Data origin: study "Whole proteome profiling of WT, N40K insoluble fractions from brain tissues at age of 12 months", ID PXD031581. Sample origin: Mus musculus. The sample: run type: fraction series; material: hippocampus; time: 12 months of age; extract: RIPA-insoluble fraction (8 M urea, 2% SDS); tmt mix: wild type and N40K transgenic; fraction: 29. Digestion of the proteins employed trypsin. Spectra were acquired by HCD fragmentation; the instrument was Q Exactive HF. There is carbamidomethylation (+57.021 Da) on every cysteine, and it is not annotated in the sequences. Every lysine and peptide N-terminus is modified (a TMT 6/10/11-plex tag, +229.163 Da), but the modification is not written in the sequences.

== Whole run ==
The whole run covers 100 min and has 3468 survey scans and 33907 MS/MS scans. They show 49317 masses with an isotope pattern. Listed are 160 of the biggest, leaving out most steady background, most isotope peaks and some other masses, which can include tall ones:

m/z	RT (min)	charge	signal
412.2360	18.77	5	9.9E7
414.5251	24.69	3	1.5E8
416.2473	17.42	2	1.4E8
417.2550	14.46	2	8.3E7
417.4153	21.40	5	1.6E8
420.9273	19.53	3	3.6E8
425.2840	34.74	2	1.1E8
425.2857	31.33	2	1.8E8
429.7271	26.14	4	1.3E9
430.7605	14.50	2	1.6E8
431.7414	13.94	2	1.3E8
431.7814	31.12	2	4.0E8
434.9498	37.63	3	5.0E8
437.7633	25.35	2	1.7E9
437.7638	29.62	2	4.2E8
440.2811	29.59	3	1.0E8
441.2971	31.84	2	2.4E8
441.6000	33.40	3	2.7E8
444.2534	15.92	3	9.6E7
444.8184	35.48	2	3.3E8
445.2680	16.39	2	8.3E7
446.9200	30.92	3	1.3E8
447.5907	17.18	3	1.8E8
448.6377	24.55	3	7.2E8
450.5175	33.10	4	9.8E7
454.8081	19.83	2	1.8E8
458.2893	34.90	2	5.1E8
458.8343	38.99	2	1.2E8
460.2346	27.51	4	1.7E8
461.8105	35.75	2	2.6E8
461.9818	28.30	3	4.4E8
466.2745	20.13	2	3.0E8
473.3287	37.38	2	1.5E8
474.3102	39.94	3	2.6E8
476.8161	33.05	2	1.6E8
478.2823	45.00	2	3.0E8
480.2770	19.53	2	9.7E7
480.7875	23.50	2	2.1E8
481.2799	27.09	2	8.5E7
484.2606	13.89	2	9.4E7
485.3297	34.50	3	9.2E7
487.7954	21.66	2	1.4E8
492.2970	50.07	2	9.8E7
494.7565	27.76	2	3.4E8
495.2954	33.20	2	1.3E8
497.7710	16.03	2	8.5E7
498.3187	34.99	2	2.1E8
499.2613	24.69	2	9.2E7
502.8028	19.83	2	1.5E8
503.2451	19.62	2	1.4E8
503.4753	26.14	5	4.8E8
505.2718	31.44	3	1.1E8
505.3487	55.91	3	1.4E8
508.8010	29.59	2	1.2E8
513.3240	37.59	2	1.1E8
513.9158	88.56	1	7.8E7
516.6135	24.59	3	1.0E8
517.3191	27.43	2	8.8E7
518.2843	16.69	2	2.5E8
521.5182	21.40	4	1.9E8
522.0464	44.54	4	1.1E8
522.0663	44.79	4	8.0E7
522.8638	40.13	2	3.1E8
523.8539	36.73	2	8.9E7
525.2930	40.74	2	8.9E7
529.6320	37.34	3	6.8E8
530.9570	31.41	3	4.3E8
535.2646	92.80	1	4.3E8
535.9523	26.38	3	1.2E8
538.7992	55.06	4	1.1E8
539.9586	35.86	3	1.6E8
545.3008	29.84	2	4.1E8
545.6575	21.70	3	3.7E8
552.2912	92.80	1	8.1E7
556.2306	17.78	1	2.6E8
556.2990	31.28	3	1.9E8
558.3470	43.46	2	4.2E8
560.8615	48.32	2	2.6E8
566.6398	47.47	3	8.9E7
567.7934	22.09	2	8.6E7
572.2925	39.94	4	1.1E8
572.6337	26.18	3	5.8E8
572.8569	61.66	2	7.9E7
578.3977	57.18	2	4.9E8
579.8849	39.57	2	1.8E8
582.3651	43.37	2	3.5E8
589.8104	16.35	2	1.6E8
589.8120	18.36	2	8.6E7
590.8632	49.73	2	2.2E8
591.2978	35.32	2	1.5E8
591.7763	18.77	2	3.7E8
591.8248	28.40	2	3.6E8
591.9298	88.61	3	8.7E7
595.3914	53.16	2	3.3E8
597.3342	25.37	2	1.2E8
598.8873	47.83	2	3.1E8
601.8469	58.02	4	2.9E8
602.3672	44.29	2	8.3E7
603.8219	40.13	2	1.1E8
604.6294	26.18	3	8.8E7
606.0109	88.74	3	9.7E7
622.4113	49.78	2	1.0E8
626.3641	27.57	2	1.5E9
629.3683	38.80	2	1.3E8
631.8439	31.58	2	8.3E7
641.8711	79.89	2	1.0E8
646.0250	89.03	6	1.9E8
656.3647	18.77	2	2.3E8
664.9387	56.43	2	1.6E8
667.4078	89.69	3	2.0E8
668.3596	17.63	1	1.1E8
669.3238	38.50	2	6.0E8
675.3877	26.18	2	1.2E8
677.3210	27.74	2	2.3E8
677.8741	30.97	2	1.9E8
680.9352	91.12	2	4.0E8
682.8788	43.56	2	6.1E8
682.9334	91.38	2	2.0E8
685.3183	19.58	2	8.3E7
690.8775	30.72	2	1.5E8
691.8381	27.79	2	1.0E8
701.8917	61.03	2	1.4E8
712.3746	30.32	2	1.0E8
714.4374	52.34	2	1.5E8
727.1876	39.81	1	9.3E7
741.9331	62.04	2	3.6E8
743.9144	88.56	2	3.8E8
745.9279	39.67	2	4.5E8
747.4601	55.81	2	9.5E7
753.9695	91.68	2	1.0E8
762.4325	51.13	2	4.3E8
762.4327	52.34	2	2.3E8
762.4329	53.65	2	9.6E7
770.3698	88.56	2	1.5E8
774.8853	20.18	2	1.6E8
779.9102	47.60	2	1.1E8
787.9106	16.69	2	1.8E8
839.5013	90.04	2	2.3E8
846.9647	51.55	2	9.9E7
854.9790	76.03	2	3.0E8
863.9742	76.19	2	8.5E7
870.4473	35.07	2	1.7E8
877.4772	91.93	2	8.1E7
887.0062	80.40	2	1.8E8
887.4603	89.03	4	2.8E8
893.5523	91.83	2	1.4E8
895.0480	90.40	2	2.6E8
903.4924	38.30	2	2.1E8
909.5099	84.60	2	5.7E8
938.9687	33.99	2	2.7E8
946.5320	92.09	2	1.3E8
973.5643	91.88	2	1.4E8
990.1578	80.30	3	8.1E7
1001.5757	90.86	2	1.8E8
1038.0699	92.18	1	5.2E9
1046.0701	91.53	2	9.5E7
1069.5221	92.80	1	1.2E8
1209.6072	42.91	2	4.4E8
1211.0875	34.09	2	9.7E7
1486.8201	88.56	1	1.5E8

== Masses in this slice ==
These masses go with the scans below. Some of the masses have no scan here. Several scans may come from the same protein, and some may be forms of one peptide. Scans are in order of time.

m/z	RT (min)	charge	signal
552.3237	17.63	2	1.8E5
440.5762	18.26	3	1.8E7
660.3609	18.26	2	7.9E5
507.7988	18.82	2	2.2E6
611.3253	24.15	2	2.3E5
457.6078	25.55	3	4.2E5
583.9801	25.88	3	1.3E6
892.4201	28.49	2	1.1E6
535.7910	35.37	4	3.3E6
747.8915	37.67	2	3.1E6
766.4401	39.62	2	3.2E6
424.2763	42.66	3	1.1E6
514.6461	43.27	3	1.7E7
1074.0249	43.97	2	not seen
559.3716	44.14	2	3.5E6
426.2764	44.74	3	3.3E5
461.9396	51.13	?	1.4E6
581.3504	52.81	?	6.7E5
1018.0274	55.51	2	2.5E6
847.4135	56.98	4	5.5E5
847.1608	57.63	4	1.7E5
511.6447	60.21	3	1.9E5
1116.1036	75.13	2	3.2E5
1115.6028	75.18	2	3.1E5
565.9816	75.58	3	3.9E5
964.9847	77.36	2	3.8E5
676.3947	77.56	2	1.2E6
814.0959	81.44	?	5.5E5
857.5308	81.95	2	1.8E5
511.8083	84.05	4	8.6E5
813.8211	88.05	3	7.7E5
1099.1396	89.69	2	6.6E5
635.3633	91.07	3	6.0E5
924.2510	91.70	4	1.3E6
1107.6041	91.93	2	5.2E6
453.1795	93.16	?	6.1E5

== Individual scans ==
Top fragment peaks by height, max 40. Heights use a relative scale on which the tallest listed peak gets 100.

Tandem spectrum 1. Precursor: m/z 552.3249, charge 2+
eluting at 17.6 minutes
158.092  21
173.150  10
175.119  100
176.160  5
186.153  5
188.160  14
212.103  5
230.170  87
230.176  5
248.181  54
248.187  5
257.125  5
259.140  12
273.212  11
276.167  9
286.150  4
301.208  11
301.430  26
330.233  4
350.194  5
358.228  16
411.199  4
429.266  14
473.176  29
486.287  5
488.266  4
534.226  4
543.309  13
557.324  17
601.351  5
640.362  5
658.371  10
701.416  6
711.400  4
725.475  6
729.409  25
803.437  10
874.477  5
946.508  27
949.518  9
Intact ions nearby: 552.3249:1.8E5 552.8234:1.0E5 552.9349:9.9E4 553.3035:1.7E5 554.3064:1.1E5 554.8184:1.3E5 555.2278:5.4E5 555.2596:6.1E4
Leading candidate: AGAQTAVTR, probability 99%
Protein: Latent-transforming growth factor beta-binding protein 1 (Ltbp1, Q8CG19)
Ions assigned:
- 175.119: y1
- 230.170: cleaved tag
- 729.409: b6
- 158.092: y1-NH3
- 557.324: b4
- 358.228: b2
- 429.266: b3
- 259.140: y2-NH3
- 273.212: a1
- 301.208: b1
- 803.437: y8
- 658.371: b5
- 276.167: y2
- 701.416: a6
- 640.362: b5-H2O
- 257.125: internal GAQ
- 330.233: a2
- 711.400: b6-H2O

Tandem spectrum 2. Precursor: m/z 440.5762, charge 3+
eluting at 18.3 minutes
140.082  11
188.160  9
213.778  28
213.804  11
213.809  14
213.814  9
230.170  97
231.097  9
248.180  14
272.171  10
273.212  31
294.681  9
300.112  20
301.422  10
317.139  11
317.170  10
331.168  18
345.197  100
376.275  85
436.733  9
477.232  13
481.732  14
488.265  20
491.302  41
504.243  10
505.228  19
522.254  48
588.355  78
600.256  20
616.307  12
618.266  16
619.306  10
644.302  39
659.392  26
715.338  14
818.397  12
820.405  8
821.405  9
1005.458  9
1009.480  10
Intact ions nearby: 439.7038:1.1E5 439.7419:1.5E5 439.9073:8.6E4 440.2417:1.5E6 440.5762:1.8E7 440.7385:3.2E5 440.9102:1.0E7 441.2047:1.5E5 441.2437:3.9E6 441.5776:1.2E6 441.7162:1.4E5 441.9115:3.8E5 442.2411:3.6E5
Leading candidate: DCRAPDK, probability 99%
Protein: Gag protein (gag, Q7TQ39)
Ions assigned:
- 345.197: b1
- 230.170: cleaved tag
- 376.275: y1
- 588.355: y3
- 491.302: y2
- 644.302: b3-NH3
- 659.392: y4
- 488.265: y6++
- 505.228: b2
- 331.168: b3++
- 715.338: b4-NH3
- 477.232: a2
- 317.139: internal CR
- 294.681: y3++

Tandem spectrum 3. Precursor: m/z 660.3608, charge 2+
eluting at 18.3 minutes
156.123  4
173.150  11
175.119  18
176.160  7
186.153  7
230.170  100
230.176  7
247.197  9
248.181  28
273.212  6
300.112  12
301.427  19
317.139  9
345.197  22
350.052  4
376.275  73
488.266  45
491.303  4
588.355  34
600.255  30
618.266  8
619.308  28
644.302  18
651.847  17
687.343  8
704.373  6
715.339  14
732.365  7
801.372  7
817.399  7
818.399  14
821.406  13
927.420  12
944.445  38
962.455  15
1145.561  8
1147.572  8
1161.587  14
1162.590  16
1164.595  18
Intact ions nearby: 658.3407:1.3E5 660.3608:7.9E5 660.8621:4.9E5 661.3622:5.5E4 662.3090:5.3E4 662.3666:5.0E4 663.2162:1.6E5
The same neutral mass as scan 2, at another charge and at about the same time. Shared peaks include scan 2's b1, y1, y2, y3 and y6++.
Leading candidate: DCRAPDK, probability 90%
Protein: Gag protein (gag, Q7TQ39)
Ions assigned:
- 230.170: cleaved tag
- 376.275: y1
- 488.266: y6++
- 944.445: b6
- 588.355: y3
- 345.197: b1
- 644.302: b3-NH3
- 651.847: p-NH3++
- 715.339: b4-NH3
- 927.420: b6-NH3
- 732.365: b4
- 704.373: a4
- 491.303: y2

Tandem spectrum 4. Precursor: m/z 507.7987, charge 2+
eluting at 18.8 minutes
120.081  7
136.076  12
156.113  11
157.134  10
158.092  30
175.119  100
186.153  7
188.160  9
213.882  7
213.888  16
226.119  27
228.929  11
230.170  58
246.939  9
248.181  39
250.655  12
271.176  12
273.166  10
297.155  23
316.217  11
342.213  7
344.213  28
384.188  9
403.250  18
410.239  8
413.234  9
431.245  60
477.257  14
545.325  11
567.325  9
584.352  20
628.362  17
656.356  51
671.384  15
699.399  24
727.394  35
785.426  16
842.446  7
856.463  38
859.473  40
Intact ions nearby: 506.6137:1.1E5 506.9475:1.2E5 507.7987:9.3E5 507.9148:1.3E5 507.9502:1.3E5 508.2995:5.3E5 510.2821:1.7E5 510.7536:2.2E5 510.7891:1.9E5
Leading candidate: NSPQALR, probability 99%
Protein: Serine/threonine-protein kinase TAO1 (Taok1, Q5F2E8)
Ions assigned:
- 175.119: y1
- 431.245: b2
- 230.170: cleaved tag
- 656.356: b4
- 727.394: b5
- 158.092: y1-NH3
- 344.213: b1
- 226.119: internal PQ
- 699.399: a5
- 297.155: internal PQA
- 584.352: y5
- 403.250: a2
- 628.362: a4
- 671.384: y6
- 271.176: y2-NH3
- 316.217: a1
- 567.325: y5-NH3
- 413.234: b2-H2O
- 384.188: internal SPQA
- 410.239: internal PQAL
- 342.213: y3-NH3

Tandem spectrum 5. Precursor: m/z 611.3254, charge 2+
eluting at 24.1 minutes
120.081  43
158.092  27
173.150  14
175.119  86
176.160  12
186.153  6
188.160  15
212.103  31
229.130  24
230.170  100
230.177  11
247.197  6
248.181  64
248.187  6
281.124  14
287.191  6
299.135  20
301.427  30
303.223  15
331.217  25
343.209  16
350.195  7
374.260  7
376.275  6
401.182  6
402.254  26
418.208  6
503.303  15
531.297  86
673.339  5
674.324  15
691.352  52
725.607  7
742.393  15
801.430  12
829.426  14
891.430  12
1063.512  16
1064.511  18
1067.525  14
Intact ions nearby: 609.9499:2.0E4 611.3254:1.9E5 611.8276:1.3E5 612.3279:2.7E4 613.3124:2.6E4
Leading candidate: TAEPNSFAR, probability 99%
Protein: F-box only protein 38 (Fbxo38, Q8BMI0)
Ions assigned:
- 230.170: cleaved tag
- 531.297: b3
- 175.119: y1
- 691.352: y6
- 120.081: imm. F
- 212.103: internal PN
- 158.092: y1-NH3
- 402.254: b2
- 331.217: b1
- 229.130: y2-NH3
- 299.135: internal PNS
- 303.223: a1
- 742.393: b5
- 674.324: y6-NH3
- 503.303: a3
- 281.124: internal PNS-H2O
- 829.426: b6
- 801.430: a6
- 891.430: y8
- 374.260: a2
- 673.339: y6-H2O

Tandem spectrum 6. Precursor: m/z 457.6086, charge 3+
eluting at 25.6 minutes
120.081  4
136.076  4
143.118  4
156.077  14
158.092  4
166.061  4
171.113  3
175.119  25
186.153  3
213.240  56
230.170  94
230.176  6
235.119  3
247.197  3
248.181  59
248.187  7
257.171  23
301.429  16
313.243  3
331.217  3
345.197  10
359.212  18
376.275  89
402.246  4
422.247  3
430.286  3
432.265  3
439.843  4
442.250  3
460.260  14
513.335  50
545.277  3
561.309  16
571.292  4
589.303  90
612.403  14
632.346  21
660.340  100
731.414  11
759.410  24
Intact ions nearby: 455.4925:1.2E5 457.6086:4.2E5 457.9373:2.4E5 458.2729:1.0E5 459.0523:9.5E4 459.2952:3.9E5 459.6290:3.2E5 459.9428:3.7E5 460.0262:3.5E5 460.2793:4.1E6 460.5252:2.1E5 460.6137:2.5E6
Leading candidate: ETEAVVHK, probability 99%
Protein: Dynein axonemal assembly factor 5 (Dnaaf5, B9EJR8)
Ions assigned:
- 660.340: b4
- 230.170: cleaved tag
- 589.303: b3
- 376.275: y1
- 513.335: y2
- 759.410: b5
- 257.171: y2++
- 632.346: a4
- 359.212: b1
- 561.309: a3
- 460.260: b2
- 612.403: y3
- 731.414: a5
- 143.118: internal AV-CO
- 571.292: b3-H2O
- 442.250: b2-H2O
- 331.217: a1
- 432.265: a2
- 171.113: internal AV

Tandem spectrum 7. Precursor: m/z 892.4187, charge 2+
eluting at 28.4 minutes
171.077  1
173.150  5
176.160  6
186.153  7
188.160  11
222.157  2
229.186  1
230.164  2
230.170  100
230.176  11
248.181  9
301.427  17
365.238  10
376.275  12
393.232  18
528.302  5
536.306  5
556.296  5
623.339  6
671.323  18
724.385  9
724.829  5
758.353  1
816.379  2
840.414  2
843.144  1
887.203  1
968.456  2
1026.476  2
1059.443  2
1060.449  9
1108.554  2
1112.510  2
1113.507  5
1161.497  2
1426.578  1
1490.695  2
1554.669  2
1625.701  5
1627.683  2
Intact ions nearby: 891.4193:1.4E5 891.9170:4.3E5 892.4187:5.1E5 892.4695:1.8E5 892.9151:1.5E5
Leading candidate: YYDSGEDTSCK at M+1, probability 99%
Protein: Myotubularin-related protein 13 (Sbf2, E9PXF8)
Ions assigned:
- 230.170: cleaved tag
- 393.232: b1
- 671.323: b3
- 376.275: y1
- 365.238: a1
- 1060.449: b7 isotope
- 724.385: y4
- 623.339: y3
- 556.296: b2
- 1113.507: y8 isotope
- 528.302: a2
- 536.306: y2
- 1059.443: b7
- 1112.510: y8
- 968.456: y6
- 758.353: b4

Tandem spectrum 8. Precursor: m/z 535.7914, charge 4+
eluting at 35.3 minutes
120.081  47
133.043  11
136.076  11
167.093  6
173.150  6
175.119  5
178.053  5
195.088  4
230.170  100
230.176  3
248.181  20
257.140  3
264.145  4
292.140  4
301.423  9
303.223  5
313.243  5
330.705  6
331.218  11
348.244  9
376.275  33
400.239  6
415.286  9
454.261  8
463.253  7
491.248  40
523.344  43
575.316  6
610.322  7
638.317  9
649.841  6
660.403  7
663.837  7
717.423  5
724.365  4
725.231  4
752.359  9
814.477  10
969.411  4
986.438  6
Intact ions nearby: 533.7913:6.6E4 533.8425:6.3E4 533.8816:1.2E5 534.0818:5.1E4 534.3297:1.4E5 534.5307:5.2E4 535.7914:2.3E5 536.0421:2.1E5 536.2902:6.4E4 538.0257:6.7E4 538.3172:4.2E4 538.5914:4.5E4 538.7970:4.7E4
Leading candidate: TCFNCGKPGHFK, probability 99%
Protein: Gag protein (gag, Q7TQ39)
Ions assigned:
- 230.170: cleaved tag
- 120.081: imm. F
- 523.344: y2
- 491.248: b2
- 376.275: y1
- 331.218: b1
- 133.043: imm. C(cam)
- 814.477: y5
- 752.359: b4
- 415.286: internal GK
- 638.317: b3
- 463.253: a2
- 663.837: b7++
- 660.403: y3
- 610.322: a3
- 167.093: internal GH-CO
- 575.316: internal CGK
- 330.705: y3++
- 717.423: y4
- 303.223: a1
- 195.088: internal GH
- 292.140: internal PGH
- 724.365: a4
- 969.411: b6

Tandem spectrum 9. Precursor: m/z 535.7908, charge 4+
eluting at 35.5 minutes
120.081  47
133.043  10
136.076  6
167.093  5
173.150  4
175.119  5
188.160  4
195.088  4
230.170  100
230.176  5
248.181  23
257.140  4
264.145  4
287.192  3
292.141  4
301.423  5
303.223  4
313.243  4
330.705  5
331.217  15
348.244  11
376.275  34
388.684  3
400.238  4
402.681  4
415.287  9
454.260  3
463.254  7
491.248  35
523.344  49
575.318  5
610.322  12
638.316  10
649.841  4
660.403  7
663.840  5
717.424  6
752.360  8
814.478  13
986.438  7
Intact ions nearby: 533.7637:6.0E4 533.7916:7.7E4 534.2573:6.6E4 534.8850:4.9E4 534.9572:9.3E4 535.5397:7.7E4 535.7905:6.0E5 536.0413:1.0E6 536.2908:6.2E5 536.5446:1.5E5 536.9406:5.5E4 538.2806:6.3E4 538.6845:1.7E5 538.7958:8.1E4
The same precursor as scan 8 and at about the same time. Recurring here: that scan's b4, b7++, y1, y2, y3, y3++, y4 and y5.
Leading candidate: TCFNCGKPGHFK, probability 99%
Protein: Gag protein (gag, Q7TQ39)
Ions assigned:
- 230.170: cleaved tag
- 523.344: y2
- 120.081: imm. F
- 491.248: b2
- 376.275: y1
- 331.217: b1
- 814.478: y5
- 610.322: a3
- 638.316: b3
- 133.043: imm. C(cam)
- 415.287: internal GK
- 752.360: b4
- 660.403: y3
- 463.254: a2
- 717.424: y4
- 330.705: y3++
- 663.840: b7++
- 167.093: internal GH-CO
- 575.318: internal CGK
- 292.141: internal PGH
- 303.223: a1
- 195.088: internal GH

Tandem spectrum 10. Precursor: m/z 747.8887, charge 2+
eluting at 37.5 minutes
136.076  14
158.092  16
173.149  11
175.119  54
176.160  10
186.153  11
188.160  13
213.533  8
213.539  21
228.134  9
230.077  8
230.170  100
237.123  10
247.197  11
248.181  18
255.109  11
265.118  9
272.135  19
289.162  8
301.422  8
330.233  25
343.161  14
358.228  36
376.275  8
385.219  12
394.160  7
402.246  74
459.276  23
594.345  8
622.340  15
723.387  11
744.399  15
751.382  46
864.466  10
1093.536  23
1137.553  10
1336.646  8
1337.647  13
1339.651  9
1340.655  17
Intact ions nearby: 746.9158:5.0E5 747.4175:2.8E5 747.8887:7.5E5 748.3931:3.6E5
Leading candidate: QTYELNDLNR, probability 99%
Protein: Phospholipid phosphatase-related protein type 4 (Plppr4, Q7TME0)
Ions assigned:
- 230.170: cleaved tag
- 402.246: y3
- 175.119: y1
- 751.382: b4
- 358.228: b1
- 330.233: a1
- 459.276: b2
- 1093.536: b7
- 272.135: y2-NH3
- 158.092: y1-NH3
- 622.340: b3
- 744.399: y6
- 343.161: internal LND
- 136.076: imm. Y
- 385.219: y3-NH3
- 723.387: a4
- 237.123: internal TY-CO
- 1137.553: y9
- 864.466: b5
- 228.134: internal LN
- 265.118: internal TY
- 289.162: y2
- 230.077: internal ND
- 594.345: a3
- 394.160: internal TYE

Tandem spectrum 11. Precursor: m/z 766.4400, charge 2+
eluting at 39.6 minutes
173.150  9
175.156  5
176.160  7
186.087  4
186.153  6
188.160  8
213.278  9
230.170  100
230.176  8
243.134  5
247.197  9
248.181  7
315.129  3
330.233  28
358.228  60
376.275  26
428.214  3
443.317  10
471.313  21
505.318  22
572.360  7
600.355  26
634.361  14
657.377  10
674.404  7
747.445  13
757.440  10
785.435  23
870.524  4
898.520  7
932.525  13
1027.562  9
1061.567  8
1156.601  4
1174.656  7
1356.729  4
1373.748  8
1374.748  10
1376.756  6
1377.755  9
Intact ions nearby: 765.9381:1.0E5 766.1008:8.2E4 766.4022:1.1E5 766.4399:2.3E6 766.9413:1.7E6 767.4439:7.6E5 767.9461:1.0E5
Leading candidate: QLEGQLEEK, probability 99%
Protein: Liprin-alpha 4 (Ppfia4, B8QI36)
Ions assigned:
- 230.170: cleaved tag
- 358.228: b1
- 330.233: a1
- 376.275: y1
- 600.355: b3
- 785.435: b5
- 505.318: y2
- 471.313: b2
- 634.361: y3
- 932.525: y6
- 747.445: y4
- 757.440: p-H2O++
- 657.377: b4
- 443.317: a2
- 1027.562: b7
- 1061.567: y7
- 1174.656: y8
- 572.360: a3
- 898.520: b6
- 243.134: internal LE
- 1156.601: b8
- 870.524: a6
- 186.087: internal GQ
- 315.129: internal EGQ
- 428.214: internal LEGQ

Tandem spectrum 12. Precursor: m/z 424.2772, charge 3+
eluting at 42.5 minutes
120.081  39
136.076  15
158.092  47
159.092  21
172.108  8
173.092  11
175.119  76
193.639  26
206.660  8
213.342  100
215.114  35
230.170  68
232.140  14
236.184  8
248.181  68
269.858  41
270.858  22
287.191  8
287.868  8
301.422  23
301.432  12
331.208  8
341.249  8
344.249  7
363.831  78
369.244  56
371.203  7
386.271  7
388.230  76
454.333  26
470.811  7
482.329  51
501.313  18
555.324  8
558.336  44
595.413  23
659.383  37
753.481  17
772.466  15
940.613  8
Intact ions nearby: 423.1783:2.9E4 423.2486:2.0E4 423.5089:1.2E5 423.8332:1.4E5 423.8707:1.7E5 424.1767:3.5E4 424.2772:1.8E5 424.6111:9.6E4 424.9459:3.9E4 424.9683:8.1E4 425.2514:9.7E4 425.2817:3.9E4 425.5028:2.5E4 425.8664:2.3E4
Leading candidate: RLITGLGVGR, probability 99%
Protein: Myb-binding protein 1A (Mybbp1a, Q7TPV4)
Ions assigned:
- 175.119: y1
- 388.230: y4
- 230.170: cleaved tag
- 482.329: b2-NH3
- 158.092: y1-NH3
- 558.336: y6
- 659.383: y7
- 215.114: y2-NH3
- 193.639: b1++
- 595.413: b3-NH3
- 501.313: y5
- 753.481: b5-NH3
- 772.466: y8
- 232.140: y2
- 940.613: b7
- 331.208: y3
- 470.811: b7++
- 386.271: b1
- 371.203: y4-NH3

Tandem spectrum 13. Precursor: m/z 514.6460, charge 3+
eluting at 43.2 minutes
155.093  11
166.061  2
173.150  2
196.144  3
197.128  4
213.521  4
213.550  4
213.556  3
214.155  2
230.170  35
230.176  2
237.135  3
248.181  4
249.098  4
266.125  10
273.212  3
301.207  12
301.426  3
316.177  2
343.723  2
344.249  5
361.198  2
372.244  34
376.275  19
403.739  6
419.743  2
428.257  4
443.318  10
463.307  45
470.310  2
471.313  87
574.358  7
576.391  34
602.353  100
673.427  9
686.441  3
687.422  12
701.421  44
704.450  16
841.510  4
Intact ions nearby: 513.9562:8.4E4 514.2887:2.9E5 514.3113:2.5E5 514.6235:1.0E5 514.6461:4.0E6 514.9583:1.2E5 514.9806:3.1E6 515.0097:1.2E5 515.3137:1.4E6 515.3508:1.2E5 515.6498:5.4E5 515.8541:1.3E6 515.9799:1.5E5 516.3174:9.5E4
Leading candidate: AAVMVHQLSK, probability 99%
Protein: Catenin beta-1 (Ctnnb1, Q02248)
Ions assigned:
- 602.353: b4
- 471.313: b3
- 463.307: y2
- 701.421: b5
- 230.170: cleaved tag
- 576.391: y3
- 372.244: b2
- 376.275: y1
- 704.450: y4
- 687.422: y4-NH3
- 301.207: b1
- 443.318: a3
- 266.125: internal HQ
- 673.427: a5
- 574.358: a4
- 344.249: a2
- 841.510: y5
- 273.212: a1
- 237.135: internal VH
- 686.441: y4-H2O
- 343.723: y4-H2O++
- 419.743: b6++

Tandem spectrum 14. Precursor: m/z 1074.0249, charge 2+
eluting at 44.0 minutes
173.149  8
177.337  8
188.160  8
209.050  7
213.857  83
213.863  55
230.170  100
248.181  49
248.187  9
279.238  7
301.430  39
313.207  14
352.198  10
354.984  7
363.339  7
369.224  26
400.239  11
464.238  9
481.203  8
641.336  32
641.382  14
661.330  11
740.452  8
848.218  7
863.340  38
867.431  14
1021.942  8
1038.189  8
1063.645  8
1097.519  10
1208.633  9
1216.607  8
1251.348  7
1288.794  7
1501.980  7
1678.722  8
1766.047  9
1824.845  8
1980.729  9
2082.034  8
Leading candidate: M[Oxidation]SLQVMDTEPEGQSPPR, probability 85% / anything else, probability 15%
Protein: Phospholipid phosphatase-related protein type 4 (Plppr4, Q7TME0)
Ions assigned:
- 230.170: cleaved tag
- 641.336: y6
- 369.224: y3
- 641.382: b4-CH4SO
- 867.431: y8
- 400.239: b2-CH4SO
- 352.198: y3-NH3
- 1097.519: y10
- 464.238: b2
- 740.452: b5-CH4SO
- 1216.607: b9-CH4SO

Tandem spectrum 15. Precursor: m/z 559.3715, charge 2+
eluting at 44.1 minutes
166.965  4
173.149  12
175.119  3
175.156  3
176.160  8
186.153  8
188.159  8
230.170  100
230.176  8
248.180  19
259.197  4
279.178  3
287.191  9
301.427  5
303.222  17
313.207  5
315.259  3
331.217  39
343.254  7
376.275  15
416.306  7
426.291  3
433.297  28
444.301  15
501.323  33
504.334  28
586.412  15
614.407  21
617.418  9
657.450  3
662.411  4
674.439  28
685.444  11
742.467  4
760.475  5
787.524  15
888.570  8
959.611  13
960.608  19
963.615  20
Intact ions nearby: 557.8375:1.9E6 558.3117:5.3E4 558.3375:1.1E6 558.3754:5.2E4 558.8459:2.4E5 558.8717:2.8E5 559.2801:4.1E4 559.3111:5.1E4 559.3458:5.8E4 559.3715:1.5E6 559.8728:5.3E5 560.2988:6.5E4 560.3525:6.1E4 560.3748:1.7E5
Leading candidate: TLGLAGK, probability 99%
Protein: Metabotropic glycine receptor (Gpr158, Q8C419)
Ions assigned:
- 230.170: cleaved tag
- 331.217: b1
- 501.323: b3
- 504.334: y3
- 674.439: y5
- 433.297: y2
- 614.407: b4
- 303.222: a1
- 444.301: b2
- 376.275: y1
- 586.412: a4
- 787.524: y6
- 685.444: b5
- 617.418: y4
- 416.306: a2
- 742.467: b6
- 426.291: b2-H2O
- 657.450: a5

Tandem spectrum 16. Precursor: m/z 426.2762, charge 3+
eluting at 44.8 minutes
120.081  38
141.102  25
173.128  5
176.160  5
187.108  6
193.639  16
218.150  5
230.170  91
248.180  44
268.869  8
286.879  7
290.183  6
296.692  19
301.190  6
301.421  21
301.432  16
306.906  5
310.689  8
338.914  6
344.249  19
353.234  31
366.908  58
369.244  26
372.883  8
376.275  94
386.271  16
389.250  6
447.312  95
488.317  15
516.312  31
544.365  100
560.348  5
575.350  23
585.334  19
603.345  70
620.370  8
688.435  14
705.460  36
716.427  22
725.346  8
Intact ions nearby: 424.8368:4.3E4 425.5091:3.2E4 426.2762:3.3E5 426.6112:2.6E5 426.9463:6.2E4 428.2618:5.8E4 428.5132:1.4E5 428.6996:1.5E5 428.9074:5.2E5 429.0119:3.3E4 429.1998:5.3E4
Leading candidate: RFSLPAK, probability 90%
Protein: Transcriptional regulator ATRX (Atrx, Q61687)
Ions assigned:
- 544.365: y3
- 447.312: y2
- 376.275: y1
- 230.170: cleaved tag
- 603.345: b3-NH3
- 120.081: imm. F
- 516.312: b2-NH3
- 716.427: b4-NH3
- 193.639: b1++
- 386.271: b1
- 310.689: b3++
- 620.370: b3

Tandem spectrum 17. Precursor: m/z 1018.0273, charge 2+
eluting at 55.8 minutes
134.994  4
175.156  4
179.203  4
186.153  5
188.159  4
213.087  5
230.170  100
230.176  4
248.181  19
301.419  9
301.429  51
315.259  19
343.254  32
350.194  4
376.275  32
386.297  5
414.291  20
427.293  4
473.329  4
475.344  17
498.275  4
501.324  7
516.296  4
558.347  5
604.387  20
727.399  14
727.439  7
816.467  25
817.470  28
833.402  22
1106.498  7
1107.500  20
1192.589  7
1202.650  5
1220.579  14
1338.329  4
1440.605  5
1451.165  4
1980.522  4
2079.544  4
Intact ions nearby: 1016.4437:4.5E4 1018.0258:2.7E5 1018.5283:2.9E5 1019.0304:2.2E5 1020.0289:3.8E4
Leading candidate: LASGCDGSEIPDEVK, probability 99%
Protein: STE20/SPS1-related proline-alanine-rich protein kinase (Stk39, Q9Z1W9)
Ions assigned:
- 230.170: cleaved tag
- 376.275: y1
- 343.254: b1
- 816.467: y5
- 833.402: b6
- 414.291: b2
- 604.387: y3
- 315.259: a1
- 475.344: y2
- 1106.498: b9
- 501.324: b3
- 1202.650: y9
- 558.347: b4
- 386.297: a2
- 473.329: a3

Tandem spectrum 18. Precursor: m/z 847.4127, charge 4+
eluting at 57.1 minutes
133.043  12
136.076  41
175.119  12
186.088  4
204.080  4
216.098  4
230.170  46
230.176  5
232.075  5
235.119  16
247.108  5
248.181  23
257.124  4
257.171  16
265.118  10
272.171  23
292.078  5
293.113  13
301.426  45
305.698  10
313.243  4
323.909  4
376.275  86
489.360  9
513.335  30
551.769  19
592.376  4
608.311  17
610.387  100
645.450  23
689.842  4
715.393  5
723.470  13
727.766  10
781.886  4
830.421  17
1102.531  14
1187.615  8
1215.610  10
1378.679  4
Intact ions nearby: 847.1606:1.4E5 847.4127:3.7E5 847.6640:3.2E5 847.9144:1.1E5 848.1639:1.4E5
Leading candidate: AREEN[Deamidated]GSQLYTTNMCAGQYEELPHK at M+1, probability 90%
Protein: Metabotropic glycine receptor (Gpr158, Q8C419)
Ions assigned:
- 610.387: y3
- 376.275: y1
- 230.170: cleaved tag
- 136.076: imm. Y
- 513.335: y2
- 551.769: b8++
- 608.311: b9++
- 830.421: b5
- 235.119: internal PH
- 257.171: y2++
- 1102.531: b8
- 723.470: y4
- 293.113: internal YE
- 133.043: imm. C(cam)
- 1215.610: b9
- 305.698: y3++
- 265.118: internal YT
- 1187.615: a9
- 292.078: internal MC
- 232.075: internal CA
- 247.108: internal YT-H2O
- 715.393: b4
- 216.098: internal SQ
- 186.088: internal GQ
- 592.376: y3-H2O
- 257.124: internal AGQ
- 204.080: internal CA-CO
- 1378.679: b10
- 689.842: b10++
- 781.886: b12-H2O++

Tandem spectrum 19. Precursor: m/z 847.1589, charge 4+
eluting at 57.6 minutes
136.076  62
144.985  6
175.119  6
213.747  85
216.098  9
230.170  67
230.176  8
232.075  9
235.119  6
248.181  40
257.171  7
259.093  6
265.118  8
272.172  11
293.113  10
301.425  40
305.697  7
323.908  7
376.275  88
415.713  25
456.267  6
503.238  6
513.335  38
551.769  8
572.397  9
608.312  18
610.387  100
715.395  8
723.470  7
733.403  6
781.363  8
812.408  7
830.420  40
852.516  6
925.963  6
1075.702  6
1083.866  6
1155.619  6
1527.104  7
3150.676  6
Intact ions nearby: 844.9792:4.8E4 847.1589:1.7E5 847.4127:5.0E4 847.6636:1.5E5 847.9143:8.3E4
Leading candidate: AREEN[Deamidated]GSQLYTTNMCAGQYEELPHK, probability 90%
Protein: Metabotropic glycine receptor (Gpr158, Q8C419)
Ions assigned:
- 610.387: y3
- 376.275: y1
- 230.170: cleaved tag
- 136.076: imm. Y
- 830.420: b5
- 513.335: y2
- 415.713: b5++
- 608.312: b9++
- 293.113: internal YE
- 232.075: internal CA
- 216.098: internal SQ
- 265.118: internal YT
- 551.769: b8++
- 715.395: b4
- 812.408: b5-H2O
- 305.697: y3++
- 723.470: y4
- 257.171: y2++
- 259.093: internal EE
- 235.119: internal PH
- 852.516: y5

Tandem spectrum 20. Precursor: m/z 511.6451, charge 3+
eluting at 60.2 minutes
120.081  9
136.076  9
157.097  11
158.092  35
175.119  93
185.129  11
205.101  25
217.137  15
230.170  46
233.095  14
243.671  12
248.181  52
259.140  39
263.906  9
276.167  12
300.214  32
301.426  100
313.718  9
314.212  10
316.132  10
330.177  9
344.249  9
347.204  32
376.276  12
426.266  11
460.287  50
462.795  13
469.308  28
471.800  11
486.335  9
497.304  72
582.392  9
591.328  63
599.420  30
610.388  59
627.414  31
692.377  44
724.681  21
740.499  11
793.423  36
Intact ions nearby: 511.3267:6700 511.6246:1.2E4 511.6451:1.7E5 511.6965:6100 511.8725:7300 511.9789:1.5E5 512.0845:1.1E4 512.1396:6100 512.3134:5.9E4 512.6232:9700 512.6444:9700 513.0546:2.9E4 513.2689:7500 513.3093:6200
Leading candidate: not identified

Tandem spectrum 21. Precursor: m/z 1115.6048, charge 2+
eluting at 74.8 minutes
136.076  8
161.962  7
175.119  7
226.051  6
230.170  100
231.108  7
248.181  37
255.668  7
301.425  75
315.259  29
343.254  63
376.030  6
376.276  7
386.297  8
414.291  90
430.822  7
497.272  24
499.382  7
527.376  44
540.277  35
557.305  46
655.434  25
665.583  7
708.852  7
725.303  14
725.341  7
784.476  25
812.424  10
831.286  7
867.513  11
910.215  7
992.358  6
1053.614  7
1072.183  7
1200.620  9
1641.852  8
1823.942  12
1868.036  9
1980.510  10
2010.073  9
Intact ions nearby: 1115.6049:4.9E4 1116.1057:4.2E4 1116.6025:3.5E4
Leading candidate: LAIQEM[Oxidation]VSLTSPSAPPTSR, probability 99%
Protein: Liprin-alpha 4 (Ppfia4, B8QI36)
Ions assigned:
- 230.170: cleaved tag
- 414.291: b2
- 343.254: b1
- 557.305: y5
- 527.376: b3
- 540.277: y5-NH3
- 315.259: a1
- 784.476: b5
- 655.434: b4
- 1823.942: y18-CH4SO
- 867.513: b6-CH4SO
- 812.424: y8
- 1200.620: y12
- 386.297: a2
- 499.382: a3
- 1053.614: b8-CH4SO
- 175.119: y1

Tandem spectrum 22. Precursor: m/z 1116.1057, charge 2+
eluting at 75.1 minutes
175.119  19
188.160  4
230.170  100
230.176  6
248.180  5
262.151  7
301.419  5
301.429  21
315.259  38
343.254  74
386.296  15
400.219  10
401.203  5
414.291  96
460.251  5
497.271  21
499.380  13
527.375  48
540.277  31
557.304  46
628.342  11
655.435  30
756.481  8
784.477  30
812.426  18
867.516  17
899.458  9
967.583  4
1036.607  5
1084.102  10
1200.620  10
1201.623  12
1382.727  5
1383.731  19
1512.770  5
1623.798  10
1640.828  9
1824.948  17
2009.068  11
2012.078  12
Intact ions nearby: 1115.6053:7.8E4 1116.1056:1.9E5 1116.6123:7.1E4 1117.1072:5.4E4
Leading candidate: LAIQEM[Oxidation]VSLTSPSAPPTSR at M+1, probability 99%
Protein: Liprin-alpha 4 (Ppfia4, B8QI36)
Ions assigned:
- 230.170: cleaved tag
- 414.291: b2
- 343.254: b1
- 527.375: b3
- 557.304: y5
- 315.259: a1
- 540.277: y5-NH3
- 784.477: b5
- 655.435: b4
- 1383.731: y14-CH4SO isotope
- 175.119: y1
- 812.426: y8
- 867.516: b6-CH4SO
- 386.296: a2
- 499.380: a3
- 1201.623: y12 isotope
- 628.342: y6
- 1200.620: y12
- 899.458: y9
- 756.481: a5
- 262.151: y2
- 1382.727: y14-CH4SO
- 460.251: y4

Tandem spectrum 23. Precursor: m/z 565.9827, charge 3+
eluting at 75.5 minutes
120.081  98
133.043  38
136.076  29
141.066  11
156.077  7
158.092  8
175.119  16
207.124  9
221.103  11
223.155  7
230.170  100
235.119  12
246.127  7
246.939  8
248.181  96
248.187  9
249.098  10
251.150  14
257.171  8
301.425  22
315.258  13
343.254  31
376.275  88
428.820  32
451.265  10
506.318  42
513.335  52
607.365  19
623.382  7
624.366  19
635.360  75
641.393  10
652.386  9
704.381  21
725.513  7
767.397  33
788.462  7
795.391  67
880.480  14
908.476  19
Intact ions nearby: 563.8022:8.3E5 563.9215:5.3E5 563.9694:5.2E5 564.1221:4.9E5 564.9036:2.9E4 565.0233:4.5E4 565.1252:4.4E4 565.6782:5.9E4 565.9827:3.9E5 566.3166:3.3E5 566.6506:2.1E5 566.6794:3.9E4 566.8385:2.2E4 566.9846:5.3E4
Leading candidate: LYECLFQHK, probability 99%
Protein: Glutamine--tRNA ligase (Qars1, Q8BML9)
Ions assigned:
- 230.170: cleaved tag
- 120.081: imm. F
- 376.275: y1
- 635.360: b3
- 795.391: b4
- 513.335: y2
- 506.318: b2
- 133.043: imm. C(cam)
- 767.397: a4
- 343.254: b1
- 136.076: imm. Y
- 624.366: y3-NH3
- 607.365: a3
- 908.476: b5
- 880.480: a5
- 315.258: a1
- 641.393: y3
- 257.171: y2++
- 788.462: y4
- 623.382: y3-H2O

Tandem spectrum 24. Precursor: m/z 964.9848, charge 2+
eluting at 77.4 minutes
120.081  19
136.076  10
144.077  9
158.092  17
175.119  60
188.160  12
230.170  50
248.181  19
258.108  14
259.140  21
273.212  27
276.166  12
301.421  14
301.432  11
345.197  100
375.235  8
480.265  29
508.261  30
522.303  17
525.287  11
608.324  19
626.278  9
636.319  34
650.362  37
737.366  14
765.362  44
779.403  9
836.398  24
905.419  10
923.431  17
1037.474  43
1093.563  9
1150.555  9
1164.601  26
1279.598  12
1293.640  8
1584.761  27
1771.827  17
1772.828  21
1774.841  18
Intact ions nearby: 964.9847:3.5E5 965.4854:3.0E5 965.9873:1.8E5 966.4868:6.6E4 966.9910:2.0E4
Leading candidate: DYQEASNLEQFVTR, probability 99%
Protein: N-terminal EF-hand calcium-binding protein 1 (Necab1, Q8BG18)
Ions assigned:
- 345.197: b1
- 175.119: y1
- 230.170: cleaved tag
- 765.362: b4
- 1037.474: b7
- 650.362: y5
- 636.319: b3
- 508.261: b2
- 480.265: a2
- 1584.761: y13
- 1164.601: y10
- 836.398: b5
- 259.140: y2-NH3
- 120.081: imm. F
- 608.324: a3
- 522.303: y4
- 923.431: b6
- 158.092: y1-NH3
- 737.366: a4
- 258.108: internal QE
- 276.166: y2
- 1279.598: b9
- 136.076: imm. Y
- 905.419: b6-H2O
- 1093.563: y9
- 779.403: y6
- 1150.555: b8
- 1293.640: y11
- 375.235: y3

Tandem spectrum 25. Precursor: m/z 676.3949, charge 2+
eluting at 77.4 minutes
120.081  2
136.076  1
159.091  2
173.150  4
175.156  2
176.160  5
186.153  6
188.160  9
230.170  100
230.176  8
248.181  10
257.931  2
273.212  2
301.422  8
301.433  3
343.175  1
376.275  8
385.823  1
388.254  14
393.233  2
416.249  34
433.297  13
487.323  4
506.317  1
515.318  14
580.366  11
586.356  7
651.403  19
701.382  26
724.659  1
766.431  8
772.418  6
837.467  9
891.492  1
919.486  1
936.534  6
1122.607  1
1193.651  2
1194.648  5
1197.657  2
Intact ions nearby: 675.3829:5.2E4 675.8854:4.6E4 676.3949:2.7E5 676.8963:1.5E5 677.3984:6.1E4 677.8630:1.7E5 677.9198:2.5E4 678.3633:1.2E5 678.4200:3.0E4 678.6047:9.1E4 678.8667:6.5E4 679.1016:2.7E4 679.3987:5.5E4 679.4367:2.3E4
Leading candidate: WVADAFGK, probability 99%
Protein: H(+)/Cl(-) exchange transporter 4 (Clcn4, Q61418)
Ions assigned:
- 230.170: cleaved tag
- 416.249: b1
- 701.382: b4
- 651.403: y4
- 515.318: b2
- 388.254: a1
- 433.297: y2
- 580.366: y3
- 837.467: y6
- 376.275: y1
- 766.431: y5
- 586.356: b3
- 772.418: b5
- 936.534: y7
- 487.323: a2
- 120.081: imm. F
- 159.091: imm. W
- 919.486: b6
- 891.492: a6

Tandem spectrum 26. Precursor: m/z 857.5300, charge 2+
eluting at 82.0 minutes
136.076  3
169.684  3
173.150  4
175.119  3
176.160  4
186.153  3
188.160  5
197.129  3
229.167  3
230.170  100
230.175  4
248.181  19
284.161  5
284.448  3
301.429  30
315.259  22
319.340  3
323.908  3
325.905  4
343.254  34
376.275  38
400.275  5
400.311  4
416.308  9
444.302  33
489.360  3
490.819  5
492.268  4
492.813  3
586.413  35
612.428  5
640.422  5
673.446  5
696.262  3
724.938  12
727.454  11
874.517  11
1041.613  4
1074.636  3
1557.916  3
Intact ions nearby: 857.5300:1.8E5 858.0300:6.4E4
Leading candidate: LTPVSLSNSPIK, probability 99%
Protein: Transcriptional regulator ATRX (Atrx, Q61687)
Ions assigned:
- 230.170: cleaved tag
- 376.275: y1
- 586.413: y3
- 343.254: b1
- 444.302: b2
- 315.259: a1
- 874.517: y6
- 727.454: b5
- 416.308: a2
- 640.422: b4
- 612.428: a4
- 673.446: y4
- 284.161: internal PVS
- 1041.613: b8
- 1074.636: y8
- 489.360: y2
- 197.129: internal PV

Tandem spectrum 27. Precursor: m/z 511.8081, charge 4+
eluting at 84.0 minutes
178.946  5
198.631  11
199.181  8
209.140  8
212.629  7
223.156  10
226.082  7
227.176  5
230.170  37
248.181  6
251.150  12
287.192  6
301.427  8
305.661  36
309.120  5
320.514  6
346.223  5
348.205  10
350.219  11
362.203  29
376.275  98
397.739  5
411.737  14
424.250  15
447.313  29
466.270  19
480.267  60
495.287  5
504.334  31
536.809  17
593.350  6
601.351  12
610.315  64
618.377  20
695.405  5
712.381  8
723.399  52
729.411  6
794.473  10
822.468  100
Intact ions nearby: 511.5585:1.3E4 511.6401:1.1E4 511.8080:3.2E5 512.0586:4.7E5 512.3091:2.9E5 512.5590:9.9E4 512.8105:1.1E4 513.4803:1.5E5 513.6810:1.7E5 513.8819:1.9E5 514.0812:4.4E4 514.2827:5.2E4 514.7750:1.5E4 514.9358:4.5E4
Leading candidate: GHADIVHLLLQNGAK, probability 99%
Protein: Kinase D-interacting substrate of 220 kDa (Kidins220, E9Q9B7)
Ions assigned:
- 822.468: b6
- 376.275: y1
- 610.315: b4
- 480.267: b7++
- 723.399: b5
- 230.170: cleaved tag
- 305.661: b4++
- 504.334: y3
- 447.313: y2
- 362.203: b5++
- 618.377: y4
- 536.809: b8++
- 424.250: b2
- 411.737: b6++
- 601.351: y4-NH3
- 251.150: internal HL
- 350.219: internal IVH
- 794.473: a6
- 223.156: internal HL-CO
- 199.181: internal LL-CO
- 212.629: b2++
- 729.411: y5-NH3
- 593.350: b9++
- 320.514: b7+++
- 287.192: b1
- 495.287: b3
- 695.405: a5
- 227.176: internal LL

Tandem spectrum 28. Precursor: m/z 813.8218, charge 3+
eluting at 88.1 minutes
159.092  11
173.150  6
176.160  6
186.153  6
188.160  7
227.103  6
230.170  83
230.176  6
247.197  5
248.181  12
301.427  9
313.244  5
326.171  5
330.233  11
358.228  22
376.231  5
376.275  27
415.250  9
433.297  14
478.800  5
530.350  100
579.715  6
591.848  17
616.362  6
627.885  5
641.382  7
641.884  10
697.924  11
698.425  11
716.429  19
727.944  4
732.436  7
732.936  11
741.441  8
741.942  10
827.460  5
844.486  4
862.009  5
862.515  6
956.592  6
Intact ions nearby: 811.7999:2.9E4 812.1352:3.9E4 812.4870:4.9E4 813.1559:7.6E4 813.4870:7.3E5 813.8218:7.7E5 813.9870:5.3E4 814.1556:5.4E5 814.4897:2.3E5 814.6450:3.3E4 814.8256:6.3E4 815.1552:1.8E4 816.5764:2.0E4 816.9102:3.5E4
Leading candidate: QGPSKPEVLSIQWPGK at M+1, probability 99%
Protein: N-terminal EF-hand calcium-binding protein 1 (Necab1, Q8BG18)
Ions assigned:
- 530.350: y3
- 230.170: cleaved tag
- 376.275: y1
- 358.228: b1
- 716.429: y4
- 591.848: b7++
- 433.297: y2
- 330.233: a1
- 698.425: b9++ isotope
- 159.092: imm. W
- 732.936: b10-H2O++ isotope
- 697.924: b9++
- 641.884: b8++ isotope
- 741.942: b10++ isotope
- 415.250: b2
- 741.441: b10++
- 732.436: b10-H2O++
- 641.382: b8++
- 956.592: b5
- 227.103: internal PE
- 862.515: b12++ isotope
- 478.800: b5++
- 827.460: y5-NH3
- 326.171: internal PEV
- 862.009: b12++
- 844.486: y5

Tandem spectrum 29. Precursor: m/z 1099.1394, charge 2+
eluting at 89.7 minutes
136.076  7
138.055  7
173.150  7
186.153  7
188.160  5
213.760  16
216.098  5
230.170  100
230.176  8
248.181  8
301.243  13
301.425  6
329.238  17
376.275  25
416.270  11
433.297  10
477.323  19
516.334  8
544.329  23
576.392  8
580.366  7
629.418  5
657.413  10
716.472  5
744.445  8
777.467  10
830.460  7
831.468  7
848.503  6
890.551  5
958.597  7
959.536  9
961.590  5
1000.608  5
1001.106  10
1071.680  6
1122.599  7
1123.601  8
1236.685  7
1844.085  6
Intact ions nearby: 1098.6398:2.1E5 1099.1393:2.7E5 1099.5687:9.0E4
Leading candidate: none found

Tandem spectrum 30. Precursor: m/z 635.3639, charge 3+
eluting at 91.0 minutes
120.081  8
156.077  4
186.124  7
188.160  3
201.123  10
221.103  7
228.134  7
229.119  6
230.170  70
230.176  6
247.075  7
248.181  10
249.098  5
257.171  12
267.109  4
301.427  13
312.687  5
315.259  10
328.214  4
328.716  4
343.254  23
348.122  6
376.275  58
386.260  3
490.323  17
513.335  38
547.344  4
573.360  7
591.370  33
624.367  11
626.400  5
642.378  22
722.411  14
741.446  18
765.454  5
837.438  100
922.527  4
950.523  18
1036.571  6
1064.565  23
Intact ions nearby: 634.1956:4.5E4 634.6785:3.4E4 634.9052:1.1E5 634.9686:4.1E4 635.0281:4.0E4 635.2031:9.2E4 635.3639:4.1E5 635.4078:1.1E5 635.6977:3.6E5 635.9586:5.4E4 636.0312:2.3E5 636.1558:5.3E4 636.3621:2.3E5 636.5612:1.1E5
Leading candidate: LFTMDLNVVEHK, probability 99%
Protein: Transformation/transcription domain-associated protein (Trrap, Q80YV3)
Ions assigned:
- 837.438: b5
- 230.170: cleaved tag
- 376.275: y1
- 513.335: y2
- 591.370: b3
- 1064.565: b7
- 343.254: b1
- 642.378: y3
- 950.523: b6
- 741.446: y4
- 490.323: b2
- 722.411: b4
- 257.171: y2++
- 624.367: y3-H2O
- 315.259: a1
- 201.123: internal DL-CO
- 120.081: imm. F
- 573.360: b3-H2O
- 228.134: internal LN
- 247.075: internal MD
- 1036.571: a7
- 348.122: internal TMD
- 229.119: internal DL
- 312.687: y3-H2O++
- 249.098: internal EH-H2O
- 267.109: internal EH
- 922.527: a6

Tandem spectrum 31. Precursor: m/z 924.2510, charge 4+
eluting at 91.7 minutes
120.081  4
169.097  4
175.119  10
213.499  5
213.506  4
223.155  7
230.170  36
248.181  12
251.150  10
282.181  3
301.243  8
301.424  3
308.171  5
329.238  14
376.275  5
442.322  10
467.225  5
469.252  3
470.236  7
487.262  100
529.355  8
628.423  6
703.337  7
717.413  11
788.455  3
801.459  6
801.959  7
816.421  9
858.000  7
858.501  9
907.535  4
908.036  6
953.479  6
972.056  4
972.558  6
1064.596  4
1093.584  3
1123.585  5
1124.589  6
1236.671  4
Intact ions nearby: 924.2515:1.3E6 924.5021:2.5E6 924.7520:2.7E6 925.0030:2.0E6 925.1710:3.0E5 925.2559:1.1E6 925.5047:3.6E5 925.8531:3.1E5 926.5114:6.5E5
Leading candidate: VLSVCSSNKPAIVEAGGMQALGLHLTDPSQR, probability 99%
Protein: Catenin beta-1 (Ctnnb1, Q02248)
Ions assigned:
- 487.262: y4
- 230.170: cleaved tag
- 329.238: b1
- 717.413: b9++
- 175.119: y1
- 442.322: b2
- 251.150: internal LH
- 858.501: b12++ isotope
- 816.421: y7
- 301.243: a1
- 529.355: b3
- 703.337: y6
- 470.236: y4-NH3
- 223.155: internal LH-CO
- 858.000: b12++
- 801.959: b11++ isotope
- 972.558: b14++ isotope
- 908.036: b13++ isotope
- 801.459: b11++
- 953.479: y8
- 1124.589: y10 isotope
- 628.423: b4
- 308.171: internal GLH
- 1123.585: y10
- 467.225: internal HLTD
- 1064.596: b17++
- 907.535: b13++
- 169.097: internal PA
- 972.056: b14++
- 1236.671: y11
- 282.181: internal PAI
- 469.252: y4-H2O
- 788.455: b5

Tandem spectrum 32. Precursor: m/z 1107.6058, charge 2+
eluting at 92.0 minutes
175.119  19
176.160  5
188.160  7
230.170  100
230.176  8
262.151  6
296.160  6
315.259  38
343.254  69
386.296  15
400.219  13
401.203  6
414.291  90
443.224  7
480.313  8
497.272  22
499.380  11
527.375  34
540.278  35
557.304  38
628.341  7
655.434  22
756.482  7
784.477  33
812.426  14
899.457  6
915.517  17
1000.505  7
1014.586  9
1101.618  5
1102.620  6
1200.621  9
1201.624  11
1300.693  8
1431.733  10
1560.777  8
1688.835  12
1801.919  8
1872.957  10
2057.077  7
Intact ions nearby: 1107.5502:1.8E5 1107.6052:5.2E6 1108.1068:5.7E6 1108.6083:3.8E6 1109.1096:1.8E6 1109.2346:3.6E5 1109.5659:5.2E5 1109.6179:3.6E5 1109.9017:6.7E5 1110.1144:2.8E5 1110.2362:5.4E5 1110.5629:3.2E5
Against scan 21, this peptide measures about 16.00 Da lighter. The peaks in common include scan 21's b2, b3, b4, b5, y1, y5, y8 and y12.
Leading candidate: LAIQEMVSLTSPSAPPTSR, probability 99%
Protein: Liprin-alpha 4 (Ppfia4, B8QI36)
Ions assigned:
- 230.170: cleaved tag
- 414.291: b2
- 343.254: b1
- 557.304: y5
- 315.259: a1
- 540.278: y5-NH3
- 527.375: b3
- 784.477: b5
- 655.434: b4
- 175.119: y1
- 915.517: b6
- 386.296: a2
- 812.426: y8
- 1201.624: y12 isotope
- 499.380: a3
- 1200.621: y12
- 1014.586: b7
- 443.224: y4-NH3
- 1000.505: y10
- 628.341: y6
- 756.482: a5
- 899.457: y9
- 296.160: internal PPT
- 1102.620: b8 isotope
- 262.151: y2
- 1101.618: b8

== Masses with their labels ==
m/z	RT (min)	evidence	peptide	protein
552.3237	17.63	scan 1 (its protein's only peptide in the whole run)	AGAQTAVTR	Ltbp1 (rests on one peptide)
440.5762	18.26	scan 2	DCRAPDK	gag
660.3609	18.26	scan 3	DCRAPDK	gag
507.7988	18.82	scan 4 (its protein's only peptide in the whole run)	NSPQALR	Taok1 (rests on one peptide)
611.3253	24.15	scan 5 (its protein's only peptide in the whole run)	TAEPNSFAR	Fbxo38 (rests on one peptide)
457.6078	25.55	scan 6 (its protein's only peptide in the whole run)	ETEAVVHK	Dnaaf5 (rests on one peptide)
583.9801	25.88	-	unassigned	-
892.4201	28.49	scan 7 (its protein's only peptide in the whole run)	YYDSGEDTSCK at M+1	Sbf2 (rests on one peptide)
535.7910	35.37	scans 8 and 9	TCFNCGKPGHFK	gag
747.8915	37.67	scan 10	QTYELNDLNR	Plppr4
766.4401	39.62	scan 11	QLEGQLEEK	Ppfia4
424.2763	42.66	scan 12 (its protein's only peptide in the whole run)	RLITGLGVGR	Mybbp1a (rests on one peptide)
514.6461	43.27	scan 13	AAVMVHQLSK	Ctnnb1
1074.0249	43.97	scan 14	M[Oxidation]SLQVMDTEPEGQSPPR	Plppr4
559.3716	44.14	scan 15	TLGLAGK	Gpr158
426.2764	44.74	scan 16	RFSLPAK	Atrx
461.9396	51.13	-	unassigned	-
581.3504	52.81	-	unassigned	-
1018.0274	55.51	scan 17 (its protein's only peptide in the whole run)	LASGCDGSEIPDEVK	Stk39 (rests on one peptide)
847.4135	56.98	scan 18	AREEN[Deamidated]GSQLYTTNMCAGQYEELPHK at M+1	Gpr158
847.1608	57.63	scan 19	AREEN[Deamidated]GSQLYTTNMCAGQYEELPHK	Gpr158
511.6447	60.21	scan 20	unassigned	-
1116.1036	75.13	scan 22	LAIQEM[Oxidation]VSLTSPSAPPTSR at M+1	Ppfia4
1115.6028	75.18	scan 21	LAIQEM[Oxidation]VSLTSPSAPPTSR	Ppfia4
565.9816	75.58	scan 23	LYECLFQHK	Qars1
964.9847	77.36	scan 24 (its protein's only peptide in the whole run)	DYQEASNLEQFVTR	Necab1 (rests on one peptide)
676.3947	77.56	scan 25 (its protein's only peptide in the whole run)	WVADAFGK	Clcn4 (rests on one peptide)
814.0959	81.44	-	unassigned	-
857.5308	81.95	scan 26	LTPVSLSNSPIK	Atrx
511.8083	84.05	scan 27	GHADIVHLLLQNGAK	Kidins220
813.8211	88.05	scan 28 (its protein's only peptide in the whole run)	QGPSKPEVLSIQWPGK at M+1	Necab1 (rests on one peptide)
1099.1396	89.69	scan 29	unassigned	-
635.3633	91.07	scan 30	LFTMDLNVVEHK	Trrap
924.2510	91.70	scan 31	VLSVCSSNKPAIVEAGGMQALGLHLTDPSQR	Ctnnb1
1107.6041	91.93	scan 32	LAIQEMVSLTSPSAPPTSR	Ppfia4
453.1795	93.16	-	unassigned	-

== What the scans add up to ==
- Scans 2, 3, 8 and 9: 2 peptides of Gag protein (gag, Q7TQ39). These scans cover residues 478-489 and 491-497 of its 586 residues.
- Scans 10 and 14: 2 peptides of Phospholipid phosphatase-related protein type 4 (Plppr4, Q7TME0). These scans cover residues 461-477 and 662-671 of its 766 residues.
- Scans 11, 21, 22 and 32: 2 peptides of Liprin-alpha 4 (Ppfia4, B8QI36). These scans cover residues 394-402 and 887-905 of its 1187 residues.
- Scans 13 and 31: 2 peptides of Catenin beta-1 (Ctnnb1, Q02248). These scans cover residues 171-180 and 346-376 of its 781 residues.
- Scans 15, 18 and 19: 2 peptides of Metabotropic glycine receptor (Gpr158, Q8C419). These scans cover residues 913-919 and 1093-1117 of its 1200 residues.
- Scans 16 and 26: 2 peptides of Transcriptional regulator ATRX (Atrx, Q61687). These scans cover residues 582-593 and 1073-1079 of its 2476 residues.
- Scans 24 and 28: 2 peptides of N-terminal EF-hand calcium-binding protein 1 (Necab1, Q8BG18). These scans cover residues 120-133 and 166-181 of its 352 residues.